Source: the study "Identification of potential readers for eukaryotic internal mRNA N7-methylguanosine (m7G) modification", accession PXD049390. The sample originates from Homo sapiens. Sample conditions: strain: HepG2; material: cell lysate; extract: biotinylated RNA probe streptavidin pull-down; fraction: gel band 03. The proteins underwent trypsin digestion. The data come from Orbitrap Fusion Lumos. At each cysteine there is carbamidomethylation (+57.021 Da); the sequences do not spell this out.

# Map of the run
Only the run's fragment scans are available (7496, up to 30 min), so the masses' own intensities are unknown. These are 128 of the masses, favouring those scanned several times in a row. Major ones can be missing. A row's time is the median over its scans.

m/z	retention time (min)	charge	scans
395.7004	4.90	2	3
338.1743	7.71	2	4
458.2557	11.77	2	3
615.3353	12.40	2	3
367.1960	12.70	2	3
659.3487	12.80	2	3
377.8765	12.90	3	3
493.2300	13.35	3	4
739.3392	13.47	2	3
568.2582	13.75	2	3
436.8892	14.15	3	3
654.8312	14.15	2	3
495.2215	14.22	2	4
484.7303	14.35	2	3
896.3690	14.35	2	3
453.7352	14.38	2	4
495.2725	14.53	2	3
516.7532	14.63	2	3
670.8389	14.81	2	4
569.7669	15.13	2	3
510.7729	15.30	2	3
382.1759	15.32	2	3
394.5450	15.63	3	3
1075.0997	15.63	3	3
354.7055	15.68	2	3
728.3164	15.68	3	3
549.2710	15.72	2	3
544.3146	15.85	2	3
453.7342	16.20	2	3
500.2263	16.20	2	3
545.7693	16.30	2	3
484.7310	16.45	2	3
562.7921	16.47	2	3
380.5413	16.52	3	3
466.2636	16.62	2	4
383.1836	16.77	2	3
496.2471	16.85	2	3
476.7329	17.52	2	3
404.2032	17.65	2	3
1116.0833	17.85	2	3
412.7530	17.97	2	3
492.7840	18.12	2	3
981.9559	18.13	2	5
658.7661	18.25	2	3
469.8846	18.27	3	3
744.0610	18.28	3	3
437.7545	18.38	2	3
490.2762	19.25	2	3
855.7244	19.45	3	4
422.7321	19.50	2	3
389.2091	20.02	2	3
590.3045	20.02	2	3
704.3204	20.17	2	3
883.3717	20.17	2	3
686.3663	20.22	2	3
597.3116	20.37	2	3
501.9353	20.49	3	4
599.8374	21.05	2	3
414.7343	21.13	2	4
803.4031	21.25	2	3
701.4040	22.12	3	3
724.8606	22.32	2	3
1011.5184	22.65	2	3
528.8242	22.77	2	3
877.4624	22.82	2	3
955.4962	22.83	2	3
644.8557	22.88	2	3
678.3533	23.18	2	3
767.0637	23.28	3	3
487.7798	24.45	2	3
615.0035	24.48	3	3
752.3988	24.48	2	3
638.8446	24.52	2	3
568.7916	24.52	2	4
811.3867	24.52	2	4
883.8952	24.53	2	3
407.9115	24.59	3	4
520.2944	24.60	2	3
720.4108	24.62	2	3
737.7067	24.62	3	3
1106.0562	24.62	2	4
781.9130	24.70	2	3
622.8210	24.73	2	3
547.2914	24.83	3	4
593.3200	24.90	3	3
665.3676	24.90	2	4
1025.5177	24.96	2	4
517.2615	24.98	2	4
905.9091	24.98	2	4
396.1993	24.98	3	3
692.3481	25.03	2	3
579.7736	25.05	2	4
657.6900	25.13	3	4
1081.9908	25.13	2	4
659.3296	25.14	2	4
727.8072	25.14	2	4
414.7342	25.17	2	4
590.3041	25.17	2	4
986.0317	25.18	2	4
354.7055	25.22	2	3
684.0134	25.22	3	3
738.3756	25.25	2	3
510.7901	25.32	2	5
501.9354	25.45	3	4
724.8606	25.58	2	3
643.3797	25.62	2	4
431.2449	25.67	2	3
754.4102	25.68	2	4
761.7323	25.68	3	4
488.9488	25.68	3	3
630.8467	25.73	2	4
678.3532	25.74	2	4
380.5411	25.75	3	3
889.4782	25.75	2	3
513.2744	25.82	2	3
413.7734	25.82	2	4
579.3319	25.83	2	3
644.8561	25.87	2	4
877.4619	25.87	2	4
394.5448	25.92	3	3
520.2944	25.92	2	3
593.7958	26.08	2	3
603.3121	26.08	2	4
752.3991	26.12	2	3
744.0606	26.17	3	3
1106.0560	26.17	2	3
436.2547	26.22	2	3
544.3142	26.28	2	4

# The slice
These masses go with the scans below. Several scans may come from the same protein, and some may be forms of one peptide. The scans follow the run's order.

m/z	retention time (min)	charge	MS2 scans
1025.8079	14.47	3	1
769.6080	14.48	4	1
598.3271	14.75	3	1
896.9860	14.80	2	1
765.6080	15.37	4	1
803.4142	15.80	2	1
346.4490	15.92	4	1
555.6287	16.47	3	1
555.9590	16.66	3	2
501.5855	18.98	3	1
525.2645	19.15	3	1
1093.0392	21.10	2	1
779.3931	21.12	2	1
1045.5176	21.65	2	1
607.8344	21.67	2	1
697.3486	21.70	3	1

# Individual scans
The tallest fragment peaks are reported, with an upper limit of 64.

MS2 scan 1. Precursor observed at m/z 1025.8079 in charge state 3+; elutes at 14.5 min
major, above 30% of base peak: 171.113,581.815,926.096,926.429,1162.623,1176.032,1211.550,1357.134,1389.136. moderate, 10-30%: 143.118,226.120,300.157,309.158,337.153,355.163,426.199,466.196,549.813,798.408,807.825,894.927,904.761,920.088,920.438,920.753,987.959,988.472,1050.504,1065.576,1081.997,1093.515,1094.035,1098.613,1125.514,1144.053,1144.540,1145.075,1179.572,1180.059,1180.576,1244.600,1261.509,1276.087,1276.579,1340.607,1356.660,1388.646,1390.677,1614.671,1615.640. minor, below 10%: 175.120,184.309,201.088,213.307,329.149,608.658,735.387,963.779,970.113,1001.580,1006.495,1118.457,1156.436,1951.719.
Best candidate: VAEPGAEATSSTGEESGSEHPPAVPM(ox)HNKR (90%)
Protein: Ribosomal RNA processing protein 1 homolog B (RRP1B, Q14684)
Annotated peaks:
- 143.118: a2
- 171.113: b2
- 175.120: y1
- 226.120: internal PGA
- 300.157: b3
- 329.149: internal GAEA
- 355.163: internal AEPG
- 426.199: internal PGAEA
- 549.813: y10-64^2+
- 581.815: y10^2+
- 798.408: y6
- 894.927: y16^2+
- 926.096: y27^3+
- 926.429: y27^3+ iso1
- 987.959: y18^2+
- 1065.576: y9
- 1081.997: y20^2+
- 1093.515: y21-64^2+
- 1125.514: y21^2+
- 1162.623: y10
- 1176.032: y22^2+
- 1211.550: y23^2+
- 1276.087: y24^2+
- 1276.579: y24^2+ iso1
- 1388.646: y27^2+

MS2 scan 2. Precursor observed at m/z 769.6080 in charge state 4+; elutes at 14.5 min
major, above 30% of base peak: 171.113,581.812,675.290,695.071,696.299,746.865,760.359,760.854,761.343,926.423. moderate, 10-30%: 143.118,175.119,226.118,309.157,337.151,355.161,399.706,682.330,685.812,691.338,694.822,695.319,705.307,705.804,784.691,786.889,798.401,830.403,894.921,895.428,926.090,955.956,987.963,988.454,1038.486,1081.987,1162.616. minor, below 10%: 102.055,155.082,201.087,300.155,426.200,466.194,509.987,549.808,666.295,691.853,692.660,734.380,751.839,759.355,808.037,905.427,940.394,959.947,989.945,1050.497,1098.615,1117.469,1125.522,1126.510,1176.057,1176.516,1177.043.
The same neutral mass as scan 1, in a different charge state and at about the same time. Shared peaks include scan 1's y10, y10^2+, y16^2+, y18^2+, y20^2+, y21^2+, y22^2+ and y27^3+.
Best candidate: VAEPGAEATSSTGEESGSEHPPAVPM(ox)HNKR (90%)
Protein: Ribosomal RNA processing protein 1 homolog B (RRP1B, Q14684)
Annotated peaks:
- 102.055: imm(E)
- 143.118: a2
- 171.113: b2
- 175.119: y1
- 226.118: internal PGA
- 300.155: b3
- 355.161: internal AEPG
- 399.706: y6^2+
- 426.200: internal PGAEA
- 581.812: y10^2+
- 692.660: y19^3+
- 694.822: y27^4+
- 695.071: y27^4+ iso1
- 695.319: y27^4+ iso2
- 786.889: y14^2+
- 798.401: y6
- 808.037: y23^3+
- 830.403: y15^2+
- 894.921: y16^2+
- 895.428: b10-18
- 926.090: y27^3+
- 926.423: y27^3+ iso1
- 955.956: y18-64^2+
- 987.963: y18^2+
- 1038.486: y19^2+
- 1081.987: y20^2+
- 1098.615: y10-64
- 1125.522: y21^2+
- 1162.616: y10
- 1176.057: y22^2+

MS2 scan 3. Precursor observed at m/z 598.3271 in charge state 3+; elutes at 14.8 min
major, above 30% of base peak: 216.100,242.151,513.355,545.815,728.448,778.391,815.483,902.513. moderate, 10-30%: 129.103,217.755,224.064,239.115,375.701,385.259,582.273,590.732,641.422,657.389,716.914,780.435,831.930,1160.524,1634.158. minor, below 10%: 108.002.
Best candidate: SQQHTPVLSSSQPLRK (90%)
Protein: TATA box-binding protein-associated factor RNA polymerase I subunit C (TAF1C, Q15572)
Annotated peaks:
- 129.103: y1-18
- 216.100: b2
- 239.115: internal HT
- 513.355: y4
- 582.273: b5
- 728.448: y6
- 778.391: b7
- 815.483: y7
- 902.513: y8

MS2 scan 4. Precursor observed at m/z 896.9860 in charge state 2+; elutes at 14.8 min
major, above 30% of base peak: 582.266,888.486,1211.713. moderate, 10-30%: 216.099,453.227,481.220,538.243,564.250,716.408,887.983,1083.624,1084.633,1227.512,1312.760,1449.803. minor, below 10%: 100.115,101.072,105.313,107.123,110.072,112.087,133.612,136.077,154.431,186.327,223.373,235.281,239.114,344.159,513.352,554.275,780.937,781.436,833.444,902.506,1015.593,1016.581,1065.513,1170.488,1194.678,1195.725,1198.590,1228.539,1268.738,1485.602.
Same neutral mass as scan 3, in a different charge state and at about the same time. The peaks in common include that scan's b2, b5, y4 and y8.
Best candidate: SQQHTPVLSSSQPLRK (99%)
Protein: TATA box-binding protein-associated factor RNA polymerase I subunit C (TAF1C, Q15572)
Annotated peaks:
- 101.072: imm(Q)
- 110.072: imm(H)
- 112.087: imm(R-17)
- 216.099: b2
- 239.114: internal HT
- 344.159: b3
- 481.220: b4
- 513.352: y4
- 564.250: b5-18
- 582.266: b5
- 716.408: y13-18^2+
- 780.937: y14-17^2+
- 781.436: y14-17^2+ iso1
- 887.983: prec-18^2+
- 888.486: prec-17^2+
- 902.506: y8
- 1015.593: y9
- 1194.678: y11-17
- 1211.713: y11
- 1312.760: y12

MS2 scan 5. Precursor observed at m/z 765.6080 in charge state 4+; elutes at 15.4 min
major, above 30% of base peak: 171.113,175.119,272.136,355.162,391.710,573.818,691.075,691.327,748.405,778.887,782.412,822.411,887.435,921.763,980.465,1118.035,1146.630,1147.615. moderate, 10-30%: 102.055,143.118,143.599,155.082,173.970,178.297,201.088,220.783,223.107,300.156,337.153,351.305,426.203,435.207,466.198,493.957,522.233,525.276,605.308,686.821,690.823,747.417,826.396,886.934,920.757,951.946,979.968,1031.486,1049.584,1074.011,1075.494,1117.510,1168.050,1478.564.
Compared with scan 1, this peptide measures about 16.00 Da lighter. Recurring here: scan 1's b2, b3 and y1. Moved by the same mass, divided by the ion's charge: scan 1's y6 to 782.412, y9 to 1049.584, y10 to 1146.630, y10^2+ to 573.818, y16^2+ to 886.934.
Best candidate: VAEPGAEATSSTGEESGSEHPPAVPMHNKR (90%)
Protein: Ribosomal RNA processing protein 1 homolog B (RRP1B, Q14684)
Annotated peaks:
- 102.055: imm(E)
- 143.118: a2
- 143.599: y2-17^2+
- 155.082: internal PG
- 171.113: b2
- 175.119: y1
- 201.088: internal AE
- 300.156: b3
- 355.162: internal AEPG
- 391.710: y6^2+
- 426.203: internal PGAEA
- 525.276: b6
- 573.818: y10^2+
- 690.823: y27^4+
- 691.075: y27^4+ iso1
- 691.327: y27^4+ iso2
- 778.887: y14^2+
- 782.412: y6
- 822.411: y15^2+
- 826.396: b9
- 886.934: y16^2+
- 887.435: y16^2+ iso1
- 920.757: y27^3+
- 979.968: y18^2+
- 980.465: y18^2+ iso1
- 1049.584: y9
- 1074.011: y20^2+
- 1117.510: y21^2+
- 1146.630: y10
- 1168.050: y22^2+

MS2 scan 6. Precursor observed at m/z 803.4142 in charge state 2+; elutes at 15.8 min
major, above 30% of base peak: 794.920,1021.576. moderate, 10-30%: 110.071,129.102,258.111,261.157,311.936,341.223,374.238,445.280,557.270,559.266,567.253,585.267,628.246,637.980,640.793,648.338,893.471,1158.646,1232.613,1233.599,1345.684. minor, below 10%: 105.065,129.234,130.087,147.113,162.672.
Best candidate: SSTATHPPGPAVQ(deam)LNK (80%)
Protein: Ribosomal RNA processing protein 1 homolog B (RRP1B, Q14684), if the peptide is right
Annotated peaks:
- 110.071: imm(H)
- 129.102: y1-18
- 130.087: y1-17
- 147.113: y1
- 258.111: b3-18
- 261.157: y2
- 374.238: y3
- 557.270: a6
- 567.253: b6-18
- 585.267: b6
- 794.920: prec-17^2+
- 1021.576: y10
- 1158.646: y11
- 1232.613: b13
- 1345.684: b14

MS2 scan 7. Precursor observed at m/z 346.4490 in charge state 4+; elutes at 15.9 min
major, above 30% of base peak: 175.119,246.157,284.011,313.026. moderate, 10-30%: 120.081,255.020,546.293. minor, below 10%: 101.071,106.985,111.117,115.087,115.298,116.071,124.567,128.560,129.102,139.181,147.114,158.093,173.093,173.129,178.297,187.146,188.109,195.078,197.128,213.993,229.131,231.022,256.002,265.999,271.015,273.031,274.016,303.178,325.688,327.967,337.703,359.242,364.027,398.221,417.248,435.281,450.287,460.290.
Best candidate: TKDHTLVQTIAR (99%)
Protein: Ribosomal RNA processing protein 1 homolog B (RRP1B, Q14684)
Annotated peaks:
- 101.071: imm(Q)
- 158.093: y1-17
- 173.093: b3^2+
- 175.119: y1
- 229.131: y2-17
- 246.157: y2
- 359.242: y3
- 398.221: b7^2+
- 460.290: y4

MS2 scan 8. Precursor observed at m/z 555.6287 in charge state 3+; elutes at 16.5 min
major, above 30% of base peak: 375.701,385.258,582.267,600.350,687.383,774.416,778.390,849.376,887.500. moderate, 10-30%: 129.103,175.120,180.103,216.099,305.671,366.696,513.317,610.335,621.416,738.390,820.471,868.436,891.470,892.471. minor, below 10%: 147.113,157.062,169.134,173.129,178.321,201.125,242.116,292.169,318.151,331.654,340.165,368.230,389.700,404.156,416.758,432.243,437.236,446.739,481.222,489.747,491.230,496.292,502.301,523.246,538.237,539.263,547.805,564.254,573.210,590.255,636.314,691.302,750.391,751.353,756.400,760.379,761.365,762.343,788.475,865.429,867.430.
Against scan 4, this peptide measures about 128.09 Da lighter. The peaks in common include that scan's b2, b4 and b5. Moved by the same mass: that scan's y4 to 385.258 (y3 here), y8 to 774.416 (y7 here), y9 to 887.500 (y8 here).
Best candidate: SQQHTPVLSSSQPLR (99%)
Protein: TATA box-binding protein-associated factor RNA polymerase I subunit C (TAF1C, Q15572)
Annotated peaks:
- 173.129: internal LS-28
- 175.120: y1
- 201.125: internal LS
- 216.099: b2
- 292.169: y5-17^2+
- 331.654: b6-17^2+
- 340.165: b6^2+
- 368.230: y3-17
- 385.258: y3
- 389.700: b7^2+
- 437.236: b8-18^2+
- 481.222: b4
- 496.292: y4-17
- 513.317: y4
- 564.254: b5-18
- 582.267: b5
- 600.350: y5
- 687.383: y6
- 750.391: a7
- 756.400: y7-18
- 760.379: b7-18
- 761.365: b7-17
- 774.416: y7
- 778.390: b7
- 887.500: y8
- 891.470: b8
- 892.471: b8 iso1

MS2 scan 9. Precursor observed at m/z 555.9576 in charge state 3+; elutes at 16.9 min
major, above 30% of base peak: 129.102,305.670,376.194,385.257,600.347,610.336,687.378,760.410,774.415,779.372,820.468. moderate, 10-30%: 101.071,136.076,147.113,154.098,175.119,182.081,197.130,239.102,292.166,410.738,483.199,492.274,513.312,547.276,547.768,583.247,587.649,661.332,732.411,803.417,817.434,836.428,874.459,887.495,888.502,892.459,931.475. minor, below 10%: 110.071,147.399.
Compared with scan 8, this peptide measures about 0.99 Da heavier. Shared peaks include that scan's y1, y3, y4, y5, y6, y7 and y8. Shifted by that mass: scan 8's b5 to 583.247, b7 to 779.372, b8 to 892.459.
Best candidate: SQ(deam)QHTPVLSSSQPLR (60%); else SQQ(deam)HTPVLSSSQPLR (35%)
The peaks do not settle the modification site.
Protein: TATA box-binding protein-associated factor RNA polymerase I subunit C (TAF1C, Q15572)
Annotated peaks for the first candidate:
- 101.071: imm(Q)
- 110.071: imm(H)
- 175.119: y1
- 292.166: y5-17^2+
- 385.257: y3
- 513.312: y4
- 583.247: b5
- 600.347: y5
- 687.378: y6
- 774.415: y7
- 779.372: b7
- 887.495: y8
- 892.459: b8

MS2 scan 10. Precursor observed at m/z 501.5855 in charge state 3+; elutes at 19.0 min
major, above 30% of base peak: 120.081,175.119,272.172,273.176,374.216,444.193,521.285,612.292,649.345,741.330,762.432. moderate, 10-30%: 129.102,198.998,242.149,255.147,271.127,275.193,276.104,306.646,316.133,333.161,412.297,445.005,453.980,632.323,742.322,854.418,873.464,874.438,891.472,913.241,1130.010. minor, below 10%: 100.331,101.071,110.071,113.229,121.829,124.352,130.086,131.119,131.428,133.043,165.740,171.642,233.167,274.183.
Best candidate: PAM(ox)QPAEIQFAQR (99%)
Protein: Ribosomal RNA processing protein 1 homolog B (RRP1B, Q14684)
Annotated peaks:
- 101.071: imm(Q)
- 120.081: imm(F)
- 175.119: y1
- 242.149: internal IQ
- 276.104: internal M(ox)Q
- 316.133: b3
- 374.216: y3
- 444.193: b4
- 521.285: y4
- 612.292: b6
- 632.323: y5-17
- 649.345: y5
- 741.330: b7
- 762.432: y6
- 854.418: b8
- 873.464: y7-18
- 874.438: y7-17
- 891.472: y7

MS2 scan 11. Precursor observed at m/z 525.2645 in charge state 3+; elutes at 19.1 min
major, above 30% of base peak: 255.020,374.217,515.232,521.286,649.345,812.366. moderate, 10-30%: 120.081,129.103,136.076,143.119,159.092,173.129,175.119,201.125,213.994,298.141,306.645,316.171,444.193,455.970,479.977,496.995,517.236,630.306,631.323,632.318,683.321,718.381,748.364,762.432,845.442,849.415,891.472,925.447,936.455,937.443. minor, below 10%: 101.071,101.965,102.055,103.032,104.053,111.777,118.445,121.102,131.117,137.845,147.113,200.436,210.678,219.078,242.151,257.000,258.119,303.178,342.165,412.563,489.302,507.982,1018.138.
Against scan 10, the neutral mass is about 71.04 Da heavier. The peaks in common include that scan's y1, y3, y4, y5, y6 and y7. Moved by the same mass: scan 10's b4 to 515.232 (b5 here), b6 to 683.321 (b7 here), b7 to 812.366 (b8 here), b8 to 925.447 (b9 here).
Best candidate: APAM(ox)QPAEIQFAQR (98%)
Protein: Ribosomal RNA processing protein 1 homolog B (RRP1B, Q14684)
Annotated peaks:
- 101.071: imm(Q)
- 102.055: imm(E)
- 104.053: imm(M)
- 120.081: imm(F)
- 175.119: y1
- 242.151: internal IQ
- 298.141: internal PAE
- 303.178: y2
- 374.217: y3
- 444.193: internal PAM(ox)Q
- 515.232: b5
- 521.286: y4
- 632.318: y5-17
- 649.345: y5
- 683.321: b7
- 748.364: b8-64
- 762.432: y6
- 812.366: b8
- 891.472: y7
- 925.447: b9

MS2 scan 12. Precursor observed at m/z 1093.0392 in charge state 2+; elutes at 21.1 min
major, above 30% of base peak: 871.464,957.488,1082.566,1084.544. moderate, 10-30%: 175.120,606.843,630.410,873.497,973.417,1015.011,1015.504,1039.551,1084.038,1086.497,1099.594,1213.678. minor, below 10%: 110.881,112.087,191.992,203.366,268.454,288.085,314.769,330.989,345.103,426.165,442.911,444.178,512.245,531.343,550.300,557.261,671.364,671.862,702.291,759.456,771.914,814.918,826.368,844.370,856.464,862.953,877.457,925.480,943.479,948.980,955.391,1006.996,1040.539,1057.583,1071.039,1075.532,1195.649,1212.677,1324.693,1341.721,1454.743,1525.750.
Best candidate: VGDGDLSAEEIPENEVSLRR (99%)
Protein: Ribosomal RNA processing protein 1 homolog B (RRP1B, Q14684)
Annotated peaks:
- 112.087: imm(R-17)
- 175.120: y1
- 288.085: internal DGD
- 345.103: internal GDGD
- 426.165: b5-18
- 444.178: b5
- 531.343: y4
- 557.261: b6
- 606.843: y10^2+
- 630.410: y5
- 671.364: y11^2+
- 671.862: y11^2+ iso1
- 759.456: y6
- 814.918: y14^2+
- 826.368: b9-18
- 844.370: b9
- 856.464: y7-17
- 862.953: y15-17^2+
- 871.464: y15^2+
- 873.497: y7
- 948.980: y17-17^2+
- 957.488: y17^2+
- 973.417: b10
- 1015.011: y18^2+
- 1015.504: y18^2+ iso1
- 1082.566: y9-17
- 1084.038: prec-18^2+
- 1084.544: prec-17^2+
- 1086.497: b11
- 1099.594: y9
- 1195.649: y10-17
- 1212.677: y10
- 1213.678: y10 iso1
- 1324.693: y11-17
- 1341.721: y11

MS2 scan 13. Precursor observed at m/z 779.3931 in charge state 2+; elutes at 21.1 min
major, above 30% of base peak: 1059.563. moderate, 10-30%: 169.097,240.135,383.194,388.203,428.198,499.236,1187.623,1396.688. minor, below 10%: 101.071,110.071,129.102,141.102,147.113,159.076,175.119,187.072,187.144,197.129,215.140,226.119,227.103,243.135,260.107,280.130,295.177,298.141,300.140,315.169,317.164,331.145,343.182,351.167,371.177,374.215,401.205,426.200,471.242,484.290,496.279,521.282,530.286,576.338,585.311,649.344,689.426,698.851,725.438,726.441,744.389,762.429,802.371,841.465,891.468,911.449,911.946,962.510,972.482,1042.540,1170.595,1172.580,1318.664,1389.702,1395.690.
Compared with scan 11, the neutral mass is about 16.00 Da lighter. Shared peaks include scan 11's y1, y3, y4, y5, y6 and y7. Moved by the same mass: that scan's b5 to 499.236.
Best candidate: APAMQPAEIQFAQR (99%)
Protein: Ribosomal RNA processing protein 1 homolog B (RRP1B, Q14684)
Annotated peaks:
- 101.071: imm(Q)
- 141.102: a2
- 169.097: b2
- 175.119: y1
- 215.140: internal EI-28
- 226.119: internal QP
- 240.135: b3
- 243.135: internal EI
- 260.107: internal MQ
- 280.130: internal PAE-18
- 298.141: internal PAE
- 300.140: internal PAM
- 331.145: internal AMQ
- 343.182: a4
- 371.177: b4
- 374.215: y3
- 426.200: internal QPAE
- 428.198: internal PAMQ
- 471.242: a5
- 499.236: b5
- 521.282: y4
- 530.286: y9^2+
- 585.311: y10-18^2+
- 649.344: y5
- 762.429: y6
- 891.468: y7
- 962.510: y8
- 1042.540: y9-17
- 1059.563: y9
- 1170.595: y10-17
- 1187.623: y10
- 1318.664: y11
- 1389.702: y12

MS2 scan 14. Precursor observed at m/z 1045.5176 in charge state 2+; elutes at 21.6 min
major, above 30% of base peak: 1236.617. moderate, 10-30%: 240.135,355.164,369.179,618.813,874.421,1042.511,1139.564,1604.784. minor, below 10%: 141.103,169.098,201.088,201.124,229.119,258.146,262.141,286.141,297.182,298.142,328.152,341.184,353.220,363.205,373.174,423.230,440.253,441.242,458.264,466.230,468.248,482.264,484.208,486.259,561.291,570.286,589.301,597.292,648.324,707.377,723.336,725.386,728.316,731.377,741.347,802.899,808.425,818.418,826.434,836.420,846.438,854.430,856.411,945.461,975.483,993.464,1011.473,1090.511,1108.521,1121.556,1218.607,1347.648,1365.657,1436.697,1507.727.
Best candidate: DLGSLPAAEPPPAPESGLEDK (99%)
Protein: TATA box-binding protein-associated factor RNA polymerase I subunit C (TAF1C, Q15572)
Annotated peaks:
- 141.103: internal PA-28
- 169.098: internal PA
- 201.088: internal AE
- 201.124: a2
- 229.119: b2
- 240.135: internal PAA
- 258.146: a3
- 262.141: y2
- 286.141: b3
- 298.142: internal AEP
- 353.220: internal LPAA
- 355.164: b4-18
- 363.205: internal PPPA
- 369.179: internal PAAE
- 373.174: b4
- 458.264: a5
- 466.230: internal PAAEP
- 468.248: b5-18
- 486.259: b5
- 561.291: y5
- 570.286: y11^2+
- 589.301: internal PPPAPE
- 618.813: y12^2+
- 648.324: y6
- 707.377: b8-18
- 725.386: b8
- 802.899: y16^2+
- 826.434: a9
- 836.420: b9-18
- 854.430: b9
- 856.411: y8-18
- 874.421: y8
- 945.461: y9
- 1042.511: y10
- 1121.556: y11-18
- 1139.564: y11
- 1218.607: y12-18
- 1236.617: y12
- 1347.648: y13-18
- 1365.657: y13
- 1436.697: y14
- 1507.727: y15
- 1604.784: y16

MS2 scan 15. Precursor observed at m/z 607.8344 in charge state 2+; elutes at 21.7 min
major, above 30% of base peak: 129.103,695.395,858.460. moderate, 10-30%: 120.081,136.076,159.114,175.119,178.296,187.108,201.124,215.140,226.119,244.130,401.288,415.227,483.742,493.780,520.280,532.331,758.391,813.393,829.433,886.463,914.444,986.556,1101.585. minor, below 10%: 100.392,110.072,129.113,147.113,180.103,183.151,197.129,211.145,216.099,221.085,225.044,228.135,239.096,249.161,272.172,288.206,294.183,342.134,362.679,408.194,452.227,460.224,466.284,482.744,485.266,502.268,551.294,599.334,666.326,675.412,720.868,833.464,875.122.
Best candidate: LDKYYMLIR (99%)
Protein: Ribosomal RNA processing protein 1 homolog B (RRP1B, Q14684)
Annotated peaks:
- 129.113: imm(R)
- 136.076: imm(Y)
- 175.119: y1
- 201.124: a2
- 244.130: internal DK
- 288.206: y2
- 401.288: y3
- 485.266: y7-17^2+
- 493.780: y7^2+
- 502.268: b4-18
- 520.280: b4
- 532.331: y4
- 551.294: y8^2+
- 695.395: y5
- 858.460: y6
- 986.556: y7
- 1101.585: y8

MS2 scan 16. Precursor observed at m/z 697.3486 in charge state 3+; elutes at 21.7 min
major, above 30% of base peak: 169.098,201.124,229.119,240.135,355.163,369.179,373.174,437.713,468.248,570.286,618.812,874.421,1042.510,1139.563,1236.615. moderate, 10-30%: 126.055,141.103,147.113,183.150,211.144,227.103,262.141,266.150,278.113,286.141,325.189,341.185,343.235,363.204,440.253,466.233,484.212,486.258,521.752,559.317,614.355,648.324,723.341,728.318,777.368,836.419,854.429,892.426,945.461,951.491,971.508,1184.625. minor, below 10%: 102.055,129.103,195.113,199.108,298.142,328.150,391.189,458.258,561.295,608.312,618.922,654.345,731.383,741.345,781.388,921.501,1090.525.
Same neutral mass as scan 14, at another charge and at about the same time. The peaks in common include scan 14's y6, y8, y9, y10, y11, y11^2+, y12 and y12^2+.
Best candidate: DLGSLPAAEPPPAPESGLEDK (99%)
Protein: TATA box-binding protein-associated factor RNA polymerase I subunit C (TAF1C, Q15572)
Annotated peaks:
- 102.055: imm(E)
- 129.103: y1-18
- 141.103: internal PA-28
- 147.113: y1
- 169.098: internal PA
- 183.150: internal LP-28
- 195.113: internal PP
- 199.108: internal EP-28
- 201.124: a2
- 211.144: internal LP
- 227.103: internal EP
- 229.119: b2
- 240.135: internal PAA
- 262.141: y2
- 266.150: internal PPA
- 286.141: b3
- 298.142: internal AEP
- 355.163: b4-18
- 363.204: internal PPPA
- 369.179: internal PAAE
- 373.174: b4
- 437.713: y8^2+
- 466.233: internal PAAEP
- 468.248: b5-18
- 486.258: b5
- 561.295: y5
- 570.286: y11^2+
- 618.812: y12^2+
- 648.324: y6
- 654.345: b7
- 777.368: y7
- 836.419: b9-18
- 854.429: b9
- 874.421: y8
- 945.461: y9
- 951.491: b10
- 1042.510: y10
- 1139.563: y11
- 1236.615: y12

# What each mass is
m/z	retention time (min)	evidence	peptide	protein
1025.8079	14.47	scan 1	VAEPGAEATSSTGEESGSEHPPAVPM(ox)HNKR	RRP1B
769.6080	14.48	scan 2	VAEPGAEATSSTGEESGSEHPPAVPM(ox)HNKR	RRP1B
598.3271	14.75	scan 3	SQQHTPVLSSSQPLRK	TAF1C
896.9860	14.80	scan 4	SQQHTPVLSSSQPLRK	TAF1C
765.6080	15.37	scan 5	VAEPGAEATSSTGEESGSEHPPAVPMHNKR	RRP1B
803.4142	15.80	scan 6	SSTATHPPGPAVQ(deam)LNK (uncertain)	RRP1B, if the peptide is right
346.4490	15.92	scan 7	TKDHTLVQTIAR	RRP1B
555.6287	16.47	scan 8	SQQHTPVLSSSQPLR	TAF1C
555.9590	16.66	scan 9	SQ(deam)QHTPVLSSSQPLR (site uncertain)	TAF1C
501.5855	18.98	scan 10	PAM(ox)QPAEIQFAQR	RRP1B
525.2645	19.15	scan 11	APAM(ox)QPAEIQFAQR	RRP1B
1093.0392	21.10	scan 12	VGDGDLSAEEIPENEVSLRR	RRP1B
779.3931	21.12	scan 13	APAMQPAEIQFAQR	RRP1B
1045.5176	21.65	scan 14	DLGSLPAAEPPPAPESGLEDK	TAF1C
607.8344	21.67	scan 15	LDKYYMLIR	RRP1B
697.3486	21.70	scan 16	DLGSLPAAEPPPAPESGLEDK	TAF1C

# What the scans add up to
- Scans 1, 2, 5, 7, 10, 11, 12, 13 and 15: 6 peptides of Ribosomal RNA processing protein 1 homolog B (RRP1B, Q14684). These scans cover residues 2-15, 114-122, 203-214, 239-258 and 443-472 of its 758 residues. Scan 6 may belong here too.
- Scans 3, 4, 8, 9, 14 and 16: 3 peptides of TATA box-binding protein-associated factor RNA polymerase I subunit C (TAF1C, Q15572). These scans cover residues 696-716 and 848-863 of its 869 residues.